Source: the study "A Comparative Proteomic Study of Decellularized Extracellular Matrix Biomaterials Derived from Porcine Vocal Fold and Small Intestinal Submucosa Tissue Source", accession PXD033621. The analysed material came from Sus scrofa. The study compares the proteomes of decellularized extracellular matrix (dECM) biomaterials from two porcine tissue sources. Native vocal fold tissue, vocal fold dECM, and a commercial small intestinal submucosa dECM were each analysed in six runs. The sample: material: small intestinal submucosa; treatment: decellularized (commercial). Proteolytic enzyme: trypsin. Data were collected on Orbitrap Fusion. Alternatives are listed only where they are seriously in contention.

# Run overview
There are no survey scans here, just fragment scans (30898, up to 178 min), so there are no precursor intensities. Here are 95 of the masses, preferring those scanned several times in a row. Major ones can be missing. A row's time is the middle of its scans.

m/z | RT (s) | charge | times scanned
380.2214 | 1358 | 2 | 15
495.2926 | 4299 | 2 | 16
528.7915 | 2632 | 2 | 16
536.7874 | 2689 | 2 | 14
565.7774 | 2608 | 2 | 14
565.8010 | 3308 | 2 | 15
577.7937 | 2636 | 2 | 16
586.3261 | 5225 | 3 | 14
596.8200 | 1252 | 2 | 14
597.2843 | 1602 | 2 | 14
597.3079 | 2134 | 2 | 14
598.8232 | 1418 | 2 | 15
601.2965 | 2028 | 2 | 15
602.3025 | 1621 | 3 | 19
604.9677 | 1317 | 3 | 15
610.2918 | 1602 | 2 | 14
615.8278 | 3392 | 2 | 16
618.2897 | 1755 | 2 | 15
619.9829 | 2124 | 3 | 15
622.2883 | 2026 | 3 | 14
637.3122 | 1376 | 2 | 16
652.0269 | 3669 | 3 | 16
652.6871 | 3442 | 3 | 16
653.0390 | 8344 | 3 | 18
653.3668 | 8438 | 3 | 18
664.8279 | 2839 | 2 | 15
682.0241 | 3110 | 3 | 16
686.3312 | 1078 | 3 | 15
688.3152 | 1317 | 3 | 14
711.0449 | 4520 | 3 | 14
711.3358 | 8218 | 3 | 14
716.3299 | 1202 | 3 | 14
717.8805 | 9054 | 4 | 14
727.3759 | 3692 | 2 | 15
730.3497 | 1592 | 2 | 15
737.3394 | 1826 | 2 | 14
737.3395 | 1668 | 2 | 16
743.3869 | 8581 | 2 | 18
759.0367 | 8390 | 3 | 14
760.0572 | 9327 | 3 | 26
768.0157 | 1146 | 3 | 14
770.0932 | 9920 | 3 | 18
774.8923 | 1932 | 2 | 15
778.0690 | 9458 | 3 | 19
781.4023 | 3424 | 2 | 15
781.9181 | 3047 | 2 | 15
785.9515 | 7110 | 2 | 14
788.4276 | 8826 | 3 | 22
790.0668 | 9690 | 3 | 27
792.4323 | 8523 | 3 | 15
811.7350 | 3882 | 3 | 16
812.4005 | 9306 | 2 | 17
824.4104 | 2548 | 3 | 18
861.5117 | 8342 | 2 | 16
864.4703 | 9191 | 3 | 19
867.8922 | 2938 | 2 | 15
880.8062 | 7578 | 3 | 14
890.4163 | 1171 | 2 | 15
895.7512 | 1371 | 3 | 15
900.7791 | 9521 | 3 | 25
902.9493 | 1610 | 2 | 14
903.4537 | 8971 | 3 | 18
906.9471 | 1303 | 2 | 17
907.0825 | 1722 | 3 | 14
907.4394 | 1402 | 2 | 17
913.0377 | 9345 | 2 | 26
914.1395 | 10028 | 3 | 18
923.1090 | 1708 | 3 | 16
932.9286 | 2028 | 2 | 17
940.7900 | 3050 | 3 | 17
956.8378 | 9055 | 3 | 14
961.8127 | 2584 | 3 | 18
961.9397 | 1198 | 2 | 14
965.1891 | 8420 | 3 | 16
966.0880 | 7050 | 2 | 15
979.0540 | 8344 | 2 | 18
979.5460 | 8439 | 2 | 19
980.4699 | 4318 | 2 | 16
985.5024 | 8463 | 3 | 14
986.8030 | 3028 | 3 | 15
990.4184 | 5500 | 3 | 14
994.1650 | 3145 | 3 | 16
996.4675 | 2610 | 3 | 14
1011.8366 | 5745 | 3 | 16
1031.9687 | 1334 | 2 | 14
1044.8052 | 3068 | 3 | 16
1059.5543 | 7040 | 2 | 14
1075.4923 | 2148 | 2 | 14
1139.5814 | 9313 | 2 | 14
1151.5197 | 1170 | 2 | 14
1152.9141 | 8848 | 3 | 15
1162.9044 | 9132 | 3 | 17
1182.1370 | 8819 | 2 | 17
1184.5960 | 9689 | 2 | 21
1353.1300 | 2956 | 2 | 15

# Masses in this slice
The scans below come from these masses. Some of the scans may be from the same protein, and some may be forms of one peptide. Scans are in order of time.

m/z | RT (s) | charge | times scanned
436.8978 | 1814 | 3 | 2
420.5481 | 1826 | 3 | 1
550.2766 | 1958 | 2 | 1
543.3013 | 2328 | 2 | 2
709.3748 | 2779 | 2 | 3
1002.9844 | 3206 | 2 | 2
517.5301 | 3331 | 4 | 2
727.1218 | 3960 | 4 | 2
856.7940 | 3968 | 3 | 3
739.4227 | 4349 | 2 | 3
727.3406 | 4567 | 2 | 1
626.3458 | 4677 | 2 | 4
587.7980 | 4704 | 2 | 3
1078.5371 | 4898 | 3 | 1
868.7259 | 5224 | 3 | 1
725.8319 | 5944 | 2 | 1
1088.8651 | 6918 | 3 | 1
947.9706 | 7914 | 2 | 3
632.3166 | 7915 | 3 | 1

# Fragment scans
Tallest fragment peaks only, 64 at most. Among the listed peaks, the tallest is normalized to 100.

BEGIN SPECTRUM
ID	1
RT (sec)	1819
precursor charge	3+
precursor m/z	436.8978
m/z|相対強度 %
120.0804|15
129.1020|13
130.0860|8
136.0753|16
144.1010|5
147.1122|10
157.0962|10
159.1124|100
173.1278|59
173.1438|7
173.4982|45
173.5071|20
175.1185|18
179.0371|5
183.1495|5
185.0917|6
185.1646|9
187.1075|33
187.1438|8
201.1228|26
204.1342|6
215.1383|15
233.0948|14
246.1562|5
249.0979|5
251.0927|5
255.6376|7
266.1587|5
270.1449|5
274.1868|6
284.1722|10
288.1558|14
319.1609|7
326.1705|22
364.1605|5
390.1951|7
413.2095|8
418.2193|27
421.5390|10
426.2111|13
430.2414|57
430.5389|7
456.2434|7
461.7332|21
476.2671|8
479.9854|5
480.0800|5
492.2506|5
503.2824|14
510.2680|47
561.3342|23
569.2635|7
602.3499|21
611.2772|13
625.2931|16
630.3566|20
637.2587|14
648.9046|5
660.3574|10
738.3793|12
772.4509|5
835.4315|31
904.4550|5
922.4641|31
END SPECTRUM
Candidates, best first:
1) SVTVSPLDPEHK: 0.99
Protein: Tenascin-X (A0A8D1Y3U0)
Assignments:
  129.1020 y1-18
  130.0860 y1-17
  147.1122 y1
  159.1124 a2
  187.1075 b2
  255.6376 y4^2
  270.1449 b3-18
  284.1722 y2
  288.1558 b3
  326.1705 internal PLD
  364.1605 internal PEH
  418.2193 y7^2
  456.2434 b5-18
  461.7332 y8^2
  510.2680 y4
  625.2931 y5
  738.3793 y6
  835.4315 y7
  904.4550 y8-18
  922.4641 y8

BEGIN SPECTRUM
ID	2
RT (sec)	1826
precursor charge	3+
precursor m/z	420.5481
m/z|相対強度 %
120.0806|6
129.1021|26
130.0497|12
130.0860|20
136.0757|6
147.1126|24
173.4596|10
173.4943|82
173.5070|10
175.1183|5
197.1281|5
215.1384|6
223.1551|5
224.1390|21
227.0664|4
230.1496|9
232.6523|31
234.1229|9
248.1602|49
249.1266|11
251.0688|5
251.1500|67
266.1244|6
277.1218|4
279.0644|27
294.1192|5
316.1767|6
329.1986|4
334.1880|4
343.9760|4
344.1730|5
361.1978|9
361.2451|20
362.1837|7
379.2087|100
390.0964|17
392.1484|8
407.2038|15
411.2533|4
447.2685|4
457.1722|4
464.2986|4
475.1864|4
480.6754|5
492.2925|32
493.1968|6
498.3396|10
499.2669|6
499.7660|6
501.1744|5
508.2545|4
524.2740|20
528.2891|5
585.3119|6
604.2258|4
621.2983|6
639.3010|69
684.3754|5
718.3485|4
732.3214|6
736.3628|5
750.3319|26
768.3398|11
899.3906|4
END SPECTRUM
Candidates, best first:
1) LHQLEDM(+31.99)LTK: 0.90
Protein: Alpha-1-antitrypsin (SERPINA1, P50447)
Assignments:
  129.1021 y1-18
  130.0860 y1-17
  147.1126 y1
  197.1281 internal LT-18
  215.1384 internal LT
  223.1551 a2
  230.1496 y2-18
  248.1602 y2
  249.1266 internal M(+31.99)L-28
  251.0688 internal DM(+31.99)-28
  251.1500 b2
  266.1244 internal HQ
  277.1218 internal M(+31.99)L
  279.0644 internal DM(+31.99)
  361.1978 b3-18
  361.2451 y3
  362.1837 b3-17
  379.2087 b3
  392.1484 internal DM(+31.99)L
  464.2986 a4
  492.2925 b4
  493.1968 internal DM(+31.99)LT
  508.2545 internal HQLE
  524.2740 y4
  639.3010 y5
  718.3485 b6-18
  736.3628 b6
  750.3319 y6-18
  768.3398 y6
  899.3906 b7

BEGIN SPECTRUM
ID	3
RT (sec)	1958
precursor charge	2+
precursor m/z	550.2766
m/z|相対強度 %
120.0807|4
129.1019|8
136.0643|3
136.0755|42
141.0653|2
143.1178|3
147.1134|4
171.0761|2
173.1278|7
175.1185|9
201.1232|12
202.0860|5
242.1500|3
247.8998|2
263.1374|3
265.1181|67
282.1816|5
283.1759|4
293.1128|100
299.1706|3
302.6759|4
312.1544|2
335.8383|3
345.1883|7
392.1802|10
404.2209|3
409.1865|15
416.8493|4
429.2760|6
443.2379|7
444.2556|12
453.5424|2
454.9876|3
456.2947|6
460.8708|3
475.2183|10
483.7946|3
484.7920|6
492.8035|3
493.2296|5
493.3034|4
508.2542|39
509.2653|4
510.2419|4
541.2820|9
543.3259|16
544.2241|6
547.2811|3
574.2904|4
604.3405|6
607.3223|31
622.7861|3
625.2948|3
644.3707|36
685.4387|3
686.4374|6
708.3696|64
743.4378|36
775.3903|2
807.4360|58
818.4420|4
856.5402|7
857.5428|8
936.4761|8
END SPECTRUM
Candidates, best first:
1) YEVTVVSM(+15.99)R: 0.99
Protein: Tenascin-X (A0A8D1Y3U0)
Assignments:
  136.0755 immonium Y
  173.1278 internal VT-28
  175.1185 y1
  201.1232 internal VT
  265.1181 a2
  293.1128 b2
  345.1883 y3-64
  392.1802 b3
  404.2209 y7^2
  409.1865 y3
  444.2556 y4-64
  475.2183 b4-18
  493.2296 b4
  508.2542 y4
  543.3259 y5-64
  574.2904 b5-18
  607.3223 y5
  644.3707 y6-64
  708.3696 y6
  743.4378 y7-64
  807.4360 y7
  936.4761 y8

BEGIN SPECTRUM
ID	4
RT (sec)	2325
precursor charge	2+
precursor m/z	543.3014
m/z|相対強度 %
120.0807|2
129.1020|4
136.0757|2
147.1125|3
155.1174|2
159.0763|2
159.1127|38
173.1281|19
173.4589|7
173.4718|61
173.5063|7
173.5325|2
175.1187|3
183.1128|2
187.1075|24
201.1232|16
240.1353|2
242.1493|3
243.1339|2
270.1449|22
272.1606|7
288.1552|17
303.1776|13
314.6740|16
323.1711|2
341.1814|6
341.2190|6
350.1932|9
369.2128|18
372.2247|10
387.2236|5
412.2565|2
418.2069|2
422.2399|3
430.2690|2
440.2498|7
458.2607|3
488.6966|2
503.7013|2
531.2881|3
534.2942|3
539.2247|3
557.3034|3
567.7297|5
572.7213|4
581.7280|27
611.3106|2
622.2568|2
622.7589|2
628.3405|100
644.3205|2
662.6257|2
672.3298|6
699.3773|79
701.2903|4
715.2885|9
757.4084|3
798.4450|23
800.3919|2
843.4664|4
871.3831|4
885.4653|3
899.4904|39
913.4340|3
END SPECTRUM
Candidates, best first:
1) SVTVAPLDAGR: 0.99
Protein: Tenascin-X (A0A8D1Y3U0)
Assignments:
  159.1127 a2
  173.1281 internal VT-28
  175.1187 y1
  183.1128 internal VT-18
  187.1075 b2
  201.1232 internal VT
  270.1449 b3-18
  272.1606 internal TVA
  288.1552 b3
  303.1776 y3
  314.6740 y6^2
  350.1932 y7^2
  369.2128 b4-18
  387.2236 b4
  418.2069 y4
  430.2690 a5
  440.2498 b5-18
  458.2607 b5
  531.2881 y5
  534.2942 precursor-18^2
  611.3106 y6-17
  628.3405 y6
  699.3773 y7
  798.4450 y8
  899.4904 y9

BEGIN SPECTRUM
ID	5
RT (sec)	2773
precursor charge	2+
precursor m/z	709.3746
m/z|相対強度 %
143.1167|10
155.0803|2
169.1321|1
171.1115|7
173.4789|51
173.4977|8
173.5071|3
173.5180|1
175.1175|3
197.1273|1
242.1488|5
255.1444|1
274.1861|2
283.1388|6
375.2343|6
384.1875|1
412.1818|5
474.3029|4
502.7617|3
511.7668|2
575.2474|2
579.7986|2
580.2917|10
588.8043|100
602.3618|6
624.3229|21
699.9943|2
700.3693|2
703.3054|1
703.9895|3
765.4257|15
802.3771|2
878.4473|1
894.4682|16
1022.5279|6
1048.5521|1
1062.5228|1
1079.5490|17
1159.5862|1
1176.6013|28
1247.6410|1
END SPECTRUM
Candidates, best first:
1) GLAPGQEYQVTVR: 0.99
Protein: Tenascin-X (A0A8D1Y3U0)
Assignments:
  143.1167 a2
  155.0803 internal PG
  171.1115 b2
  175.1175 y1
  242.1488 b3
  274.1861 y2
  283.1388 internal PGQ
  375.2343 y3
  412.1818 internal PGQE
  474.3029 y4
  502.7617 y8-18^2
  511.7668 y8^2
  575.2474 internal PGQEY
  579.7986 y10-18^2
  580.2917 y10-17^2
  588.8043 y10^2
  602.3618 y5
  624.3229 y11^2
  700.3693 precursor-18^2
  703.3054 internal PGQEYQ
  765.4257 y6
  894.4682 y7
  1022.5279 y8
  1062.5228 y9-17
  1079.5490 y9
  1176.6013 y10
  1247.6410 y11

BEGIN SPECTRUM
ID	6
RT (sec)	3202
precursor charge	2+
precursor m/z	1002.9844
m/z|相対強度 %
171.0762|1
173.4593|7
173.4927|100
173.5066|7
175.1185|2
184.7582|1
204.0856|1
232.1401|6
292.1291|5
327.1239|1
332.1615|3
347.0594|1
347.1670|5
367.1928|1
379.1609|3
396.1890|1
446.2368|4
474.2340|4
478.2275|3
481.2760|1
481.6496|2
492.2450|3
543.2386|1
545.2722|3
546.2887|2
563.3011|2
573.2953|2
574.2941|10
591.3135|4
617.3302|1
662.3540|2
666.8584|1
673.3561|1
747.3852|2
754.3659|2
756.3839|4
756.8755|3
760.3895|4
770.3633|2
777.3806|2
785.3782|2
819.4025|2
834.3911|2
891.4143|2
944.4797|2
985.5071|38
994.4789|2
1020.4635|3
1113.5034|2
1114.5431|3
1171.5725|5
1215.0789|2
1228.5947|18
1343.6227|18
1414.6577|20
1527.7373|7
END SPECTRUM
Candidates, best first:
1) VSYQLADGGEPQSVQVDGR: 0.99
Protein: Tenascin-X (A0A8D1Y3U0)
Assignments:
  175.1185 y1
  232.1401 y2
  292.1291 internal YQ
  332.1615 b3-18
  347.1670 y3
  379.1609 internal SYQ
  446.2368 y4
  478.2275 b4
  492.2450 internal SYQL
  573.2953 b5-18
  574.2941 y5
  591.3135 b5
  662.3540 b6
  673.3561 y6
  760.3895 y7
  777.3806 b7
  819.4025 y16-18^2
  834.3911 b8
  891.4143 b9
  985.5071 y9
  994.4789 precursor-17^2
  1020.4635 b10
  1114.5431 y10
  1171.5725 y11
  1228.5947 y12
  1343.6227 y13
  1414.6577 y14
  1527.7373 y15

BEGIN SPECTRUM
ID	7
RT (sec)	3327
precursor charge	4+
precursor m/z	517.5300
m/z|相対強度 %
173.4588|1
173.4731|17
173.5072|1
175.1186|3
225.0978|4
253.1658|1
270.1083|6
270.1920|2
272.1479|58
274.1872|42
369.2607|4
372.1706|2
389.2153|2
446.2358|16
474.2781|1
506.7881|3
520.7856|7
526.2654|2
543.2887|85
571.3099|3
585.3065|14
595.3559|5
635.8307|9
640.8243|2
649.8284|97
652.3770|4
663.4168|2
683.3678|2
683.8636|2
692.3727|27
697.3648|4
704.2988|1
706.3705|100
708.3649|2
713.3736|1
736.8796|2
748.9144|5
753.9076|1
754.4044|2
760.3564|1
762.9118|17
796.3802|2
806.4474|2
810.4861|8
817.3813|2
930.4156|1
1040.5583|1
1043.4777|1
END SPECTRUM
Candidates, best first:
1) LRVPEGPGPHEELLPGDVR: 0.99
Protein: Tenascin-X (A0A8D1Y3U0)
Assignments:
  175.1186 y1
  253.1658 b2-17
  270.1083 internal PGD
  270.1920 b2
  272.1479 y5^2
  274.1872 y2
  369.2607 b3
  389.2153 y3
  446.2358 y4
  520.7856 b10^2
  526.2654 y5-17
  543.2887 y5
  585.3065 b11^2
  595.3559 b5
  640.8243 b12-18^2
  649.8284 b12^2
  652.3770 b6
  697.3648 b13-18^2
  706.3705 b13^2
  708.3649 y13^2
  736.8796 y14^2
  753.9076 b14-18^2
  754.4044 b14-17^2
  762.9118 b14^2
  806.4474 b8
  1040.5583 b10

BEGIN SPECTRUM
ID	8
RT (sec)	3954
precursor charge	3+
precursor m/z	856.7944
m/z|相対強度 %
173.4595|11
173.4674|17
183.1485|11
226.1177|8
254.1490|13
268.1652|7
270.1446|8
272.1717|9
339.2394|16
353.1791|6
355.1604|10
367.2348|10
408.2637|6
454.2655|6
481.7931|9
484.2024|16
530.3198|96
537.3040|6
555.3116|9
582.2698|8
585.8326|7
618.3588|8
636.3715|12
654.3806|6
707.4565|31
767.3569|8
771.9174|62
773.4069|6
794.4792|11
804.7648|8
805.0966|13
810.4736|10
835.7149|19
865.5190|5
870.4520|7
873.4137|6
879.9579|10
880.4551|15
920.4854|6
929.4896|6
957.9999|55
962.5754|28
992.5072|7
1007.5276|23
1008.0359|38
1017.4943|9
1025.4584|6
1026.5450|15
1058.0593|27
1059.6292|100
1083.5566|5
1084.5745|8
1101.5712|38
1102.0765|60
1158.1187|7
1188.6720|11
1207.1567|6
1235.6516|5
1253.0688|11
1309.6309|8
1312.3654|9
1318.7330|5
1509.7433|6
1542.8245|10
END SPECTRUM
Candidates, best first:
1) VGPLSTVGVTDPQEEPPASPPLKPR: 0.99
Protein: a variant or close relative of Tenascin-X (A0A8D1Y3U0)
Assignments:
  226.1177 internal PQ
  254.1490 b3
  268.1652 internal GPL
  272.1717 y2
  339.2394 a4
  353.1791 internal PPAS
  355.1604 internal PQE
  367.2348 b4
  454.2655 b5
  481.7931 y9^2
  484.2024 internal PQEE
  530.3198 y10^2
  537.3040 b6-18
  555.3116 b6
  585.8326 y11-18^2
  636.3715 b7-18
  654.3806 b7
  707.4565 y6
  771.9174 y14^2
  794.4792 y7
  804.7648 y23^3
  805.0966 y23^3 isotope
  810.4736 b9
  865.5190 y8
  879.9579 y16^2
  880.4551 y16^2 isotope
  920.4854 y17-18^2
  929.4896 y17^2
  957.9999 y18^2
  962.5754 y9
  1007.5276 y19^2
  1008.0359 y19^2 isotope
  1026.5450 b11
  1058.0593 y20^2
  1059.6292 y10
  1101.5712 y21^2
  1102.0765 y21^2 isotope
  1158.1187 y22^2
  1188.6720 y11
  1509.7433 b15
  1542.8245 y14

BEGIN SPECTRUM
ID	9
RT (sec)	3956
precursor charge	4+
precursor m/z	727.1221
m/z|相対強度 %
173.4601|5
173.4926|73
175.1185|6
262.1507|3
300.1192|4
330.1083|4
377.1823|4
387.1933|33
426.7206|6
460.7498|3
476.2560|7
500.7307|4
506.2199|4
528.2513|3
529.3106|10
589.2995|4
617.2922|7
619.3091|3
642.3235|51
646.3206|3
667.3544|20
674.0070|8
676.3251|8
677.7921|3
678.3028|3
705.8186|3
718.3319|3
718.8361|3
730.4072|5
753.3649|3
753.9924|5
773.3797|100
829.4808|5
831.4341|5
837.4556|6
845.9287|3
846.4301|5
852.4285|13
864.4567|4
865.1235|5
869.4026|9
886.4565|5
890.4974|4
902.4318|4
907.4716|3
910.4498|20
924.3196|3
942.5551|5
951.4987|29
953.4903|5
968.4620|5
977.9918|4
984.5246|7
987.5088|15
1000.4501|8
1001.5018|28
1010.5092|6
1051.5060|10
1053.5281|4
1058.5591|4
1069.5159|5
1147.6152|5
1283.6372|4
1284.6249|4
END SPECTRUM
Candidates, best first:
1) DAQGRPQVVPVKGDENEVTIPGLESDR: 0.99
Protein: Tenascin-X (A0A8D1Y3U0)
Assignments:
  175.1185 y1
  377.1823 y3
  387.1933 y7^2
  426.7206 b8^2
  476.2560 b9^2
  506.2199 y4
  528.2513 b5
  619.3091 y5
  674.0070 b19^3
  676.3251 y6
  753.3649 b7
  773.3797 y7
  845.9287 b16^2
  846.4301 b16^2 isotope
  852.4285 b8
  864.4567 y24^3
  886.4565 y8
  910.4498 b17^2
  951.4987 b9
  977.9918 y18^2
  987.5088 y9
  1001.5018 b19-18^2
  1010.5092 b19^2
  1147.6152 b11

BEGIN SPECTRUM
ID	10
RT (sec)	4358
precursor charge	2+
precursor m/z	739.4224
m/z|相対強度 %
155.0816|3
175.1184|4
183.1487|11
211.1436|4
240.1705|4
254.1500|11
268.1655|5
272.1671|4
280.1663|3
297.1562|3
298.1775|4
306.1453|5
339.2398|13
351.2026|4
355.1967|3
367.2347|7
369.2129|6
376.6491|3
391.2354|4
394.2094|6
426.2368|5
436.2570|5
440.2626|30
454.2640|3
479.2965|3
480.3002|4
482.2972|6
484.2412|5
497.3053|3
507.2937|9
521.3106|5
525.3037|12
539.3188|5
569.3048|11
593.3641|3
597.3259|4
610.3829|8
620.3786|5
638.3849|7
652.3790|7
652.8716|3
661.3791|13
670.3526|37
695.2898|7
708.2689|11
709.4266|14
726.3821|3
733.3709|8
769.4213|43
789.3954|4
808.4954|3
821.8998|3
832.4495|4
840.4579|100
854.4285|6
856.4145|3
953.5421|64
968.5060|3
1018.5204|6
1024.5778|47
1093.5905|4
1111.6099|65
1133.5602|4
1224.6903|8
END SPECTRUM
Candidates, best first:
1) VGPLSAIAVTEPAPR: 0.99
Protein: Tenascin-X (A0A8D1Y3U0)
Assignments:
  155.0816 internal GP
  175.1184 y1
  183.1487 internal PL-28
  211.1436 internal PL
  254.1500 b3
  268.1655 internal GPL
  280.1663 internal PLS-18
  298.1775 internal PLS
  339.2398 a4
  355.1967 internal GPLS
  367.2347 b4
  369.2129 internal PLSA
  436.2570 b5-18
  440.2626 y4
  454.2640 b5
  482.2972 internal PLSAI
  497.3053 a6
  507.2937 b6-18
  525.3037 b6
  569.3048 y5
  620.3786 b7-18
  638.3849 b7
  652.3790 y13-18^2
  652.8716 y13-17^2
  661.3791 y13^2
  670.3526 y6
  709.4266 b8
  769.4213 y7
  808.4954 b9
  840.4579 y8
  953.5421 y9
  1024.5778 y10
  1093.5905 y11-18
  1111.6099 y11
  1224.6903 y12

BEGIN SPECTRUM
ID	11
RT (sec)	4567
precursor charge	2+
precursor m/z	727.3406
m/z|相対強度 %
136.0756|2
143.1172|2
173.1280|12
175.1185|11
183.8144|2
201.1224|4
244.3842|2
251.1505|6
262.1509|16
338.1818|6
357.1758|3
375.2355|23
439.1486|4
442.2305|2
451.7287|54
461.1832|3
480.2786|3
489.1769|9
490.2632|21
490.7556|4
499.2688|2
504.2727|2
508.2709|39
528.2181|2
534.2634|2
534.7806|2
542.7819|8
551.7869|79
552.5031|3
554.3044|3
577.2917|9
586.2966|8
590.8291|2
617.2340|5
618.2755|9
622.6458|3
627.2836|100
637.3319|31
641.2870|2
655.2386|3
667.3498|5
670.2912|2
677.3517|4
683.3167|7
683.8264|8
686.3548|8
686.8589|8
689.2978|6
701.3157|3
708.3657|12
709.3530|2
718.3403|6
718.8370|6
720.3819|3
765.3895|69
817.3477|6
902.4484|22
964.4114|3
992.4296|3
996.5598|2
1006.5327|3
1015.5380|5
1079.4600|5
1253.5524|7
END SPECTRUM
Candidates, best first:
1) SLC(+47.98)SLHGAFDLSR: 0.90
Protein: Tenascin-X (A0A8D1Y3U0)
Assignments:
  173.1280 a2
  175.1185 y1
  201.1224 b2
  251.1505 internal LH
  262.1509 y2
  338.1818 internal SLH
  375.2355 y3
  439.1486 b4
  451.7287 y8^2
  489.1769 internal C(+47.98)SLH
  490.2632 y4
  499.2688 y9-18^2
  508.2709 y9^2
  542.7819 y10-18^2
  551.7869 y10^2
  618.2755 y11-18^2
  627.2836 y11^2
  637.3319 y5
  683.8264 y12^2
  689.2978 b6
  708.3657 y6
  718.3403 precursor-18^2
  718.8370 precursor-18^2 isotope
  765.3895 y7
  817.3477 b8
  902.4484 y8
  964.4114 b9
  1015.5380 y9
  1253.5524 y11

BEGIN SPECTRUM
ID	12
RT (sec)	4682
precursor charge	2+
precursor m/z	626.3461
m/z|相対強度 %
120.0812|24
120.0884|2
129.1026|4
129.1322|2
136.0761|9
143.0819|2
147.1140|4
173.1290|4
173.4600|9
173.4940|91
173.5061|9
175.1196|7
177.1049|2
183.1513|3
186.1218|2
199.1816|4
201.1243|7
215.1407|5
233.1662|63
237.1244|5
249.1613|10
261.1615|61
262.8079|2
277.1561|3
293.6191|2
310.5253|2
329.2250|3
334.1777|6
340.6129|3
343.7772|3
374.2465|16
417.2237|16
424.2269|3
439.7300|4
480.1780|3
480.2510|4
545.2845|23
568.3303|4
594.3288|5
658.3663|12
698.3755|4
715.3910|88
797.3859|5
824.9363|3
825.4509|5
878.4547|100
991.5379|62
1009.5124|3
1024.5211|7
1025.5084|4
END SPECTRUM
Candidates, best first:
1) FLLYGLQGGQR: 0.99
Protein: Tenascin-X (A0A8D1Y3U0)
Assignments:
  120.0812 immonium F
  136.0761 immonium Y
  175.1196 y1
  233.1662 a2
  249.1613 internal LY-28
  261.1615 b2
  277.1561 internal LY
  334.1777 internal LYG
  374.2465 b3
  417.2237 y4
  439.7300 y8^2
  545.2845 y5
  594.3288 b5
  658.3663 y6
  715.3910 y7
  878.4547 y8
  991.5379 y9

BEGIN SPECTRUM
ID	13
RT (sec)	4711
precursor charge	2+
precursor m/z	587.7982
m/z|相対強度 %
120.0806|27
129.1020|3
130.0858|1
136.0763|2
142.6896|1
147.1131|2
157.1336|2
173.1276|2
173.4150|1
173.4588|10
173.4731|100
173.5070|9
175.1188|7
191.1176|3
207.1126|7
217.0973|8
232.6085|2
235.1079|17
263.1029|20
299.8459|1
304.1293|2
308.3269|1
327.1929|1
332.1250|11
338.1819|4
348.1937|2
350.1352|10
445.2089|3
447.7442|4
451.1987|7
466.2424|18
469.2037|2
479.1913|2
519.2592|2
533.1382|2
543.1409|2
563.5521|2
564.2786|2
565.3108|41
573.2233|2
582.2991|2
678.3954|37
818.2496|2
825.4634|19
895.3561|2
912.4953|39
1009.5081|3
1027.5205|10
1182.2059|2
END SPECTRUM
Candidates, best first:
1) FDSFLVQYR: 0.99
Protein: Tenascin-X (A0A8D1Y3U0)
Assignments:
  120.0806 immonium F
  136.0763 immonium Y
  175.1188 y1
  235.1079 a2
  263.1029 b2
  332.1250 b3-18
  338.1819 y2
  348.1937 internal SFL
  350.1352 b3
  447.7442 y7-18^2
  466.2424 y3
  479.1913 b4-18
  565.3108 y4
  678.3954 y5
  825.4634 y6
  912.4953 y7
  1009.5081 y8-18
  1027.5205 y8

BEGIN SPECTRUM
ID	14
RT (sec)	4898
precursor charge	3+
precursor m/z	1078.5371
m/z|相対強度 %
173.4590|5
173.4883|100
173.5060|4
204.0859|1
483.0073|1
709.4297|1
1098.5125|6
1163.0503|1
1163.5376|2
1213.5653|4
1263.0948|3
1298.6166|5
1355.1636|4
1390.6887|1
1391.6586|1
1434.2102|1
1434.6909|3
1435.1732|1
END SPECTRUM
Candidates, best first:
1) VGPLSAIAVTEPAPREEM(+31.99)EAEAPSLPASEPR: 0.30
Protein: Tenascin-X (A0A8D1Y3U0), if the peptide is right
Assignments:
  709.4297 b8
  1098.5125 y20^2
  1163.0503 y21^2
  1213.5653 y22^2
  1263.0948 y23^2
  1298.6166 y24^2
  1355.1636 y25^2
  1390.6887 y26^2
  1434.2102 y27^2

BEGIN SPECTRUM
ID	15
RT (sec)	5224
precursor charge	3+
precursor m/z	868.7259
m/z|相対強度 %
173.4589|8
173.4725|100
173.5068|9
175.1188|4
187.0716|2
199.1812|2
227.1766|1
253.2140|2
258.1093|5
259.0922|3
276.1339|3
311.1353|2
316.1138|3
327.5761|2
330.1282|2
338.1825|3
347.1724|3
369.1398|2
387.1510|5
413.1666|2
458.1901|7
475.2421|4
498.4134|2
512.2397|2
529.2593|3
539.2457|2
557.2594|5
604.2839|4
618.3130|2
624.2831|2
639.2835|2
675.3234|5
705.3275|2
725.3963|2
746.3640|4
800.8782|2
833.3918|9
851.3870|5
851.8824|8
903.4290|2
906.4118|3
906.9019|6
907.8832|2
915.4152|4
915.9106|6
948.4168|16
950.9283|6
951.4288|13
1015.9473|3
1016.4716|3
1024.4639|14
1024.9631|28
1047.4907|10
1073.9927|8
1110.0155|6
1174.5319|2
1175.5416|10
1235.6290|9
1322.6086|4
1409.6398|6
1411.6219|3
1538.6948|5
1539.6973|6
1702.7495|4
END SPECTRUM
Candidates, best first:
1) AGEEAVFAQYESFQVDSAAEHYR: 0.99
Protein: Tenascin-X (A0A8D1Y3U0)
Assignments:
  175.1188 y1
  187.0716 internal GE
  258.1093 b3
  259.0922 internal EE
  276.1339 internal FQ
  316.1138 internal GEE
  330.1282 internal EEA
  338.1825 y2
  347.1724 internal FAQ
  369.1398 b4-18
  387.1510 b4
  458.1901 b5
  475.2421 y3
  529.2593 a6
  539.2457 b6-18
  557.2594 b6
  604.2839 y4
  675.3234 y5
  705.3275 y12^2
  746.3640 y6
  833.3918 y7
  851.3870 y14^2
  851.8824 y14^2 isotope
  903.4290 b9
  906.4118 y15-18^2
  906.9019 y15-17^2
  915.4152 y15^2
  915.9106 y15^2 isotope
  948.4168 y8
  950.9283 y16^2
  1015.9473 y17-17^2
  1024.4639 y17^2
  1024.9631 y17^2 isotope
  1047.4907 y9
  1073.9927 y18^2
  1175.5416 y10
  1322.6086 y11
  1409.6398 y12
  1411.6219 b13-18
  1538.6948 y13
  1539.6973 b14-18

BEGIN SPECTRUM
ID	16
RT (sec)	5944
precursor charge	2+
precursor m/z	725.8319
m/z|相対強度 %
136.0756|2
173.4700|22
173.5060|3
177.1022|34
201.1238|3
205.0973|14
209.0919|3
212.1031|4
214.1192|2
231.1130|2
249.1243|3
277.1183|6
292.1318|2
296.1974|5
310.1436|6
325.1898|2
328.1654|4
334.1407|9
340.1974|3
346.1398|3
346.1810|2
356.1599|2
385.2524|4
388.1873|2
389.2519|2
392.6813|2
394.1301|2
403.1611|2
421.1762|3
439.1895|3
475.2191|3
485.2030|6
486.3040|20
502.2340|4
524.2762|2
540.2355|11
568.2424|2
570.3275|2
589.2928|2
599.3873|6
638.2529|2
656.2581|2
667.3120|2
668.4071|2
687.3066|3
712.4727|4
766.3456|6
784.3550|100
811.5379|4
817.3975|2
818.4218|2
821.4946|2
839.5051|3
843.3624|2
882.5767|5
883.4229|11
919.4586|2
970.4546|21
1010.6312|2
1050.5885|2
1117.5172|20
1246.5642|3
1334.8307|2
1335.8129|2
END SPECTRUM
Candidates, best first:
1) GFEFSVPFTEM(+31.99)K: 0.90
Protein: Tenascin-X (A0A8D1Y3U0)
Assignments:
  177.1022 a2
  205.0973 b2
  231.1130 internal FT-18
  249.1243 internal FT
  277.1183 internal FE
  292.1318 y2-18
  310.1436 y2
  334.1407 b3
  392.6813 y6^2
  394.1301 internal TEM(+31.99)
  421.1762 y3-18
  439.1895 y3
  475.2191 internal PFTE
  540.2355 y4
  568.2424 b5
  638.2529 internal PFTEM(+31.99)
  667.3120 b6
  687.3066 y5
  766.3456 y6-18
  784.3550 y6
  883.4229 y7
  970.4546 y8
  1117.5172 y9
  1246.5642 y10

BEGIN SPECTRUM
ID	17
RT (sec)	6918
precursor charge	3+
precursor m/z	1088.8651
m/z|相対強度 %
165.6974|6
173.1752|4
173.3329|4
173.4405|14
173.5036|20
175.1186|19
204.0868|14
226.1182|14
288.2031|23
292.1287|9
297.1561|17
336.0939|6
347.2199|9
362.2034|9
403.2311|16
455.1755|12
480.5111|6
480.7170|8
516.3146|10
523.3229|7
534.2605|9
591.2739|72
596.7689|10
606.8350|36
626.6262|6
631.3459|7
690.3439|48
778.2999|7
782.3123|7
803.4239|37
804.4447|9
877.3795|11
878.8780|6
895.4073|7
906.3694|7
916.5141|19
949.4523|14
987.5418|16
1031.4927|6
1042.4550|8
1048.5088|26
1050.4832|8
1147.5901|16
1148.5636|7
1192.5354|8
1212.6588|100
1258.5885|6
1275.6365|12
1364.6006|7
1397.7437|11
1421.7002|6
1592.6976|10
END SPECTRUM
Candidates, best first:
1) VAQGPFDSFVVQYQDADGQPQALLVGGDQSK: 0.90
Protein: Tenascin-X (A0A8D1Y3U0)
Assignments:
  226.1182 internal QP
  292.1287 internal QY
  297.1561 internal PQA
  362.2034 y3
  523.3229 internal PQALL
  534.2605 y5
  591.2739 y6
  606.8350 y12^2
  690.3439 y7
  803.4239 y8
  916.5141 y9
  949.4523 b9
  987.5418 y10
  1031.4927 b10-17
  1048.5088 b10
  1147.5901 b11
  1212.6588 y12
  1275.6365 b12
  1397.7437 y14

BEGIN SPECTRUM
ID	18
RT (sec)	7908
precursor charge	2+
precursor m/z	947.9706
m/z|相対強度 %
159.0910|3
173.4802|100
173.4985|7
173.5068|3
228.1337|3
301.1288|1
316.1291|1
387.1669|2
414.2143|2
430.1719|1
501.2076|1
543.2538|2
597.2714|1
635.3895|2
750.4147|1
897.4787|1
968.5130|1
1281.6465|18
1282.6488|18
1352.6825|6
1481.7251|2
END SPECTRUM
Candidates, best first:
1) LNWEAPSEAFDSFLLR: 0.99
Protein: Tenascin-X (A0A8D1Y3U0)
Assignments:
  159.0910 immonium W
  228.1337 b2
  387.1669 internal WEA
  414.2143 b3
  430.1719 internal NWE
  501.2076 internal NWEA
  543.2538 b4
  597.2714 b5-17
  635.3895 y5
  750.4147 y6
  897.4787 y7
  968.5130 y8
  1281.6465 y11
  1282.6488 y11 isotope
  1352.6825 y12
  1481.7251 y13

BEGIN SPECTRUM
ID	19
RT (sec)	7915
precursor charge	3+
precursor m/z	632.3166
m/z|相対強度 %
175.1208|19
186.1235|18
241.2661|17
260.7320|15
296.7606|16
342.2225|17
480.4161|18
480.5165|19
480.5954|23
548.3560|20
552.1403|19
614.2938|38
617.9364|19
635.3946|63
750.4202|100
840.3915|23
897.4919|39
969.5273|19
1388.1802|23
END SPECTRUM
Same neutral mass as scan 18, at another charge and at about the same time. Recurring here: scan 18's y5, y6 and y7.
Candidates, best first:
1) LNWEAPSEAFDSFLLR: 0.90
Protein: Tenascin-X (A0A8D1Y3U0)
Assignments:
  175.1208 y1
  548.3560 y4
  614.2938 b5
  635.3946 y5
  750.4202 y6
  897.4919 y7

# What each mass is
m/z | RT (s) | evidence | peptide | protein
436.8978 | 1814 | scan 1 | SVTVSPLDPEHK | Tenascin-X (A0A8D1Y3U0)
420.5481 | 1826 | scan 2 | LHQLEDM(+31.99)LTK | SERPINA1
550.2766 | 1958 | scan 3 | YEVTVVSM(+15.99)R | Tenascin-X (A0A8D1Y3U0)
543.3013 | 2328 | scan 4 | SVTVAPLDAGR | Tenascin-X (A0A8D1Y3U0)
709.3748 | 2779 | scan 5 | GLAPGQEYQVTVR | Tenascin-X (A0A8D1Y3U0)
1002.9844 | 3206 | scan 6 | VSYQLADGGEPQSVQVDGR | Tenascin-X (A0A8D1Y3U0)
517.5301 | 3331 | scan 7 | LRVPEGPGPHEELLPGDVR | Tenascin-X (A0A8D1Y3U0)
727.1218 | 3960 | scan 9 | DAQGRPQVVPVKGDENEVTIPGLESDR | Tenascin-X (A0A8D1Y3U0)
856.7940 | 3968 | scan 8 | VGPLSTVGVTDPQEEPPASPPLKPR | a variant or close relative of Tenascin-X (A0A8D1Y3U0)
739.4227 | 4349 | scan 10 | VGPLSAIAVTEPAPR | Tenascin-X (A0A8D1Y3U0)
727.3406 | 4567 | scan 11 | SLC(+47.98)SLHGAFDLSR | Tenascin-X (A0A8D1Y3U0)
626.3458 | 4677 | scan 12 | FLLYGLQGGQR | Tenascin-X (A0A8D1Y3U0)
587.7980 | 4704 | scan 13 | FDSFLVQYR | Tenascin-X (A0A8D1Y3U0)
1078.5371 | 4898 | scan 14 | VGPLSAIAVTEPAPREEM(+31.99)EAEAPSLPASEPR (only a guess) | Tenascin-X (A0A8D1Y3U0), if the peptide is right
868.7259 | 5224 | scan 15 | AGEEAVFAQYESFQVDSAAEHYR | Tenascin-X (A0A8D1Y3U0)
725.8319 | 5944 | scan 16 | GFEFSVPFTEM(+31.99)K | Tenascin-X (A0A8D1Y3U0)
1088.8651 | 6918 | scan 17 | VAQGPFDSFVVQYQDADGQPQALLVGGDQSK | Tenascin-X (A0A8D1Y3U0)
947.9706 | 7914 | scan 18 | LNWEAPSEAFDSFLLR | Tenascin-X (A0A8D1Y3U0)
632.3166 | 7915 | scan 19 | LNWEAPSEAFDSFLLR | Tenascin-X (A0A8D1Y3U0)

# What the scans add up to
- Scans 1, 3, 4, 5, 6, 7, 8, 9, 10, 11, 12, 13, 15, 16, 17, 18 and 19: 16 peptides of Tenascin-X (A0A8D1Y3U0) or of its close relatives. Scan 14 may belong here too.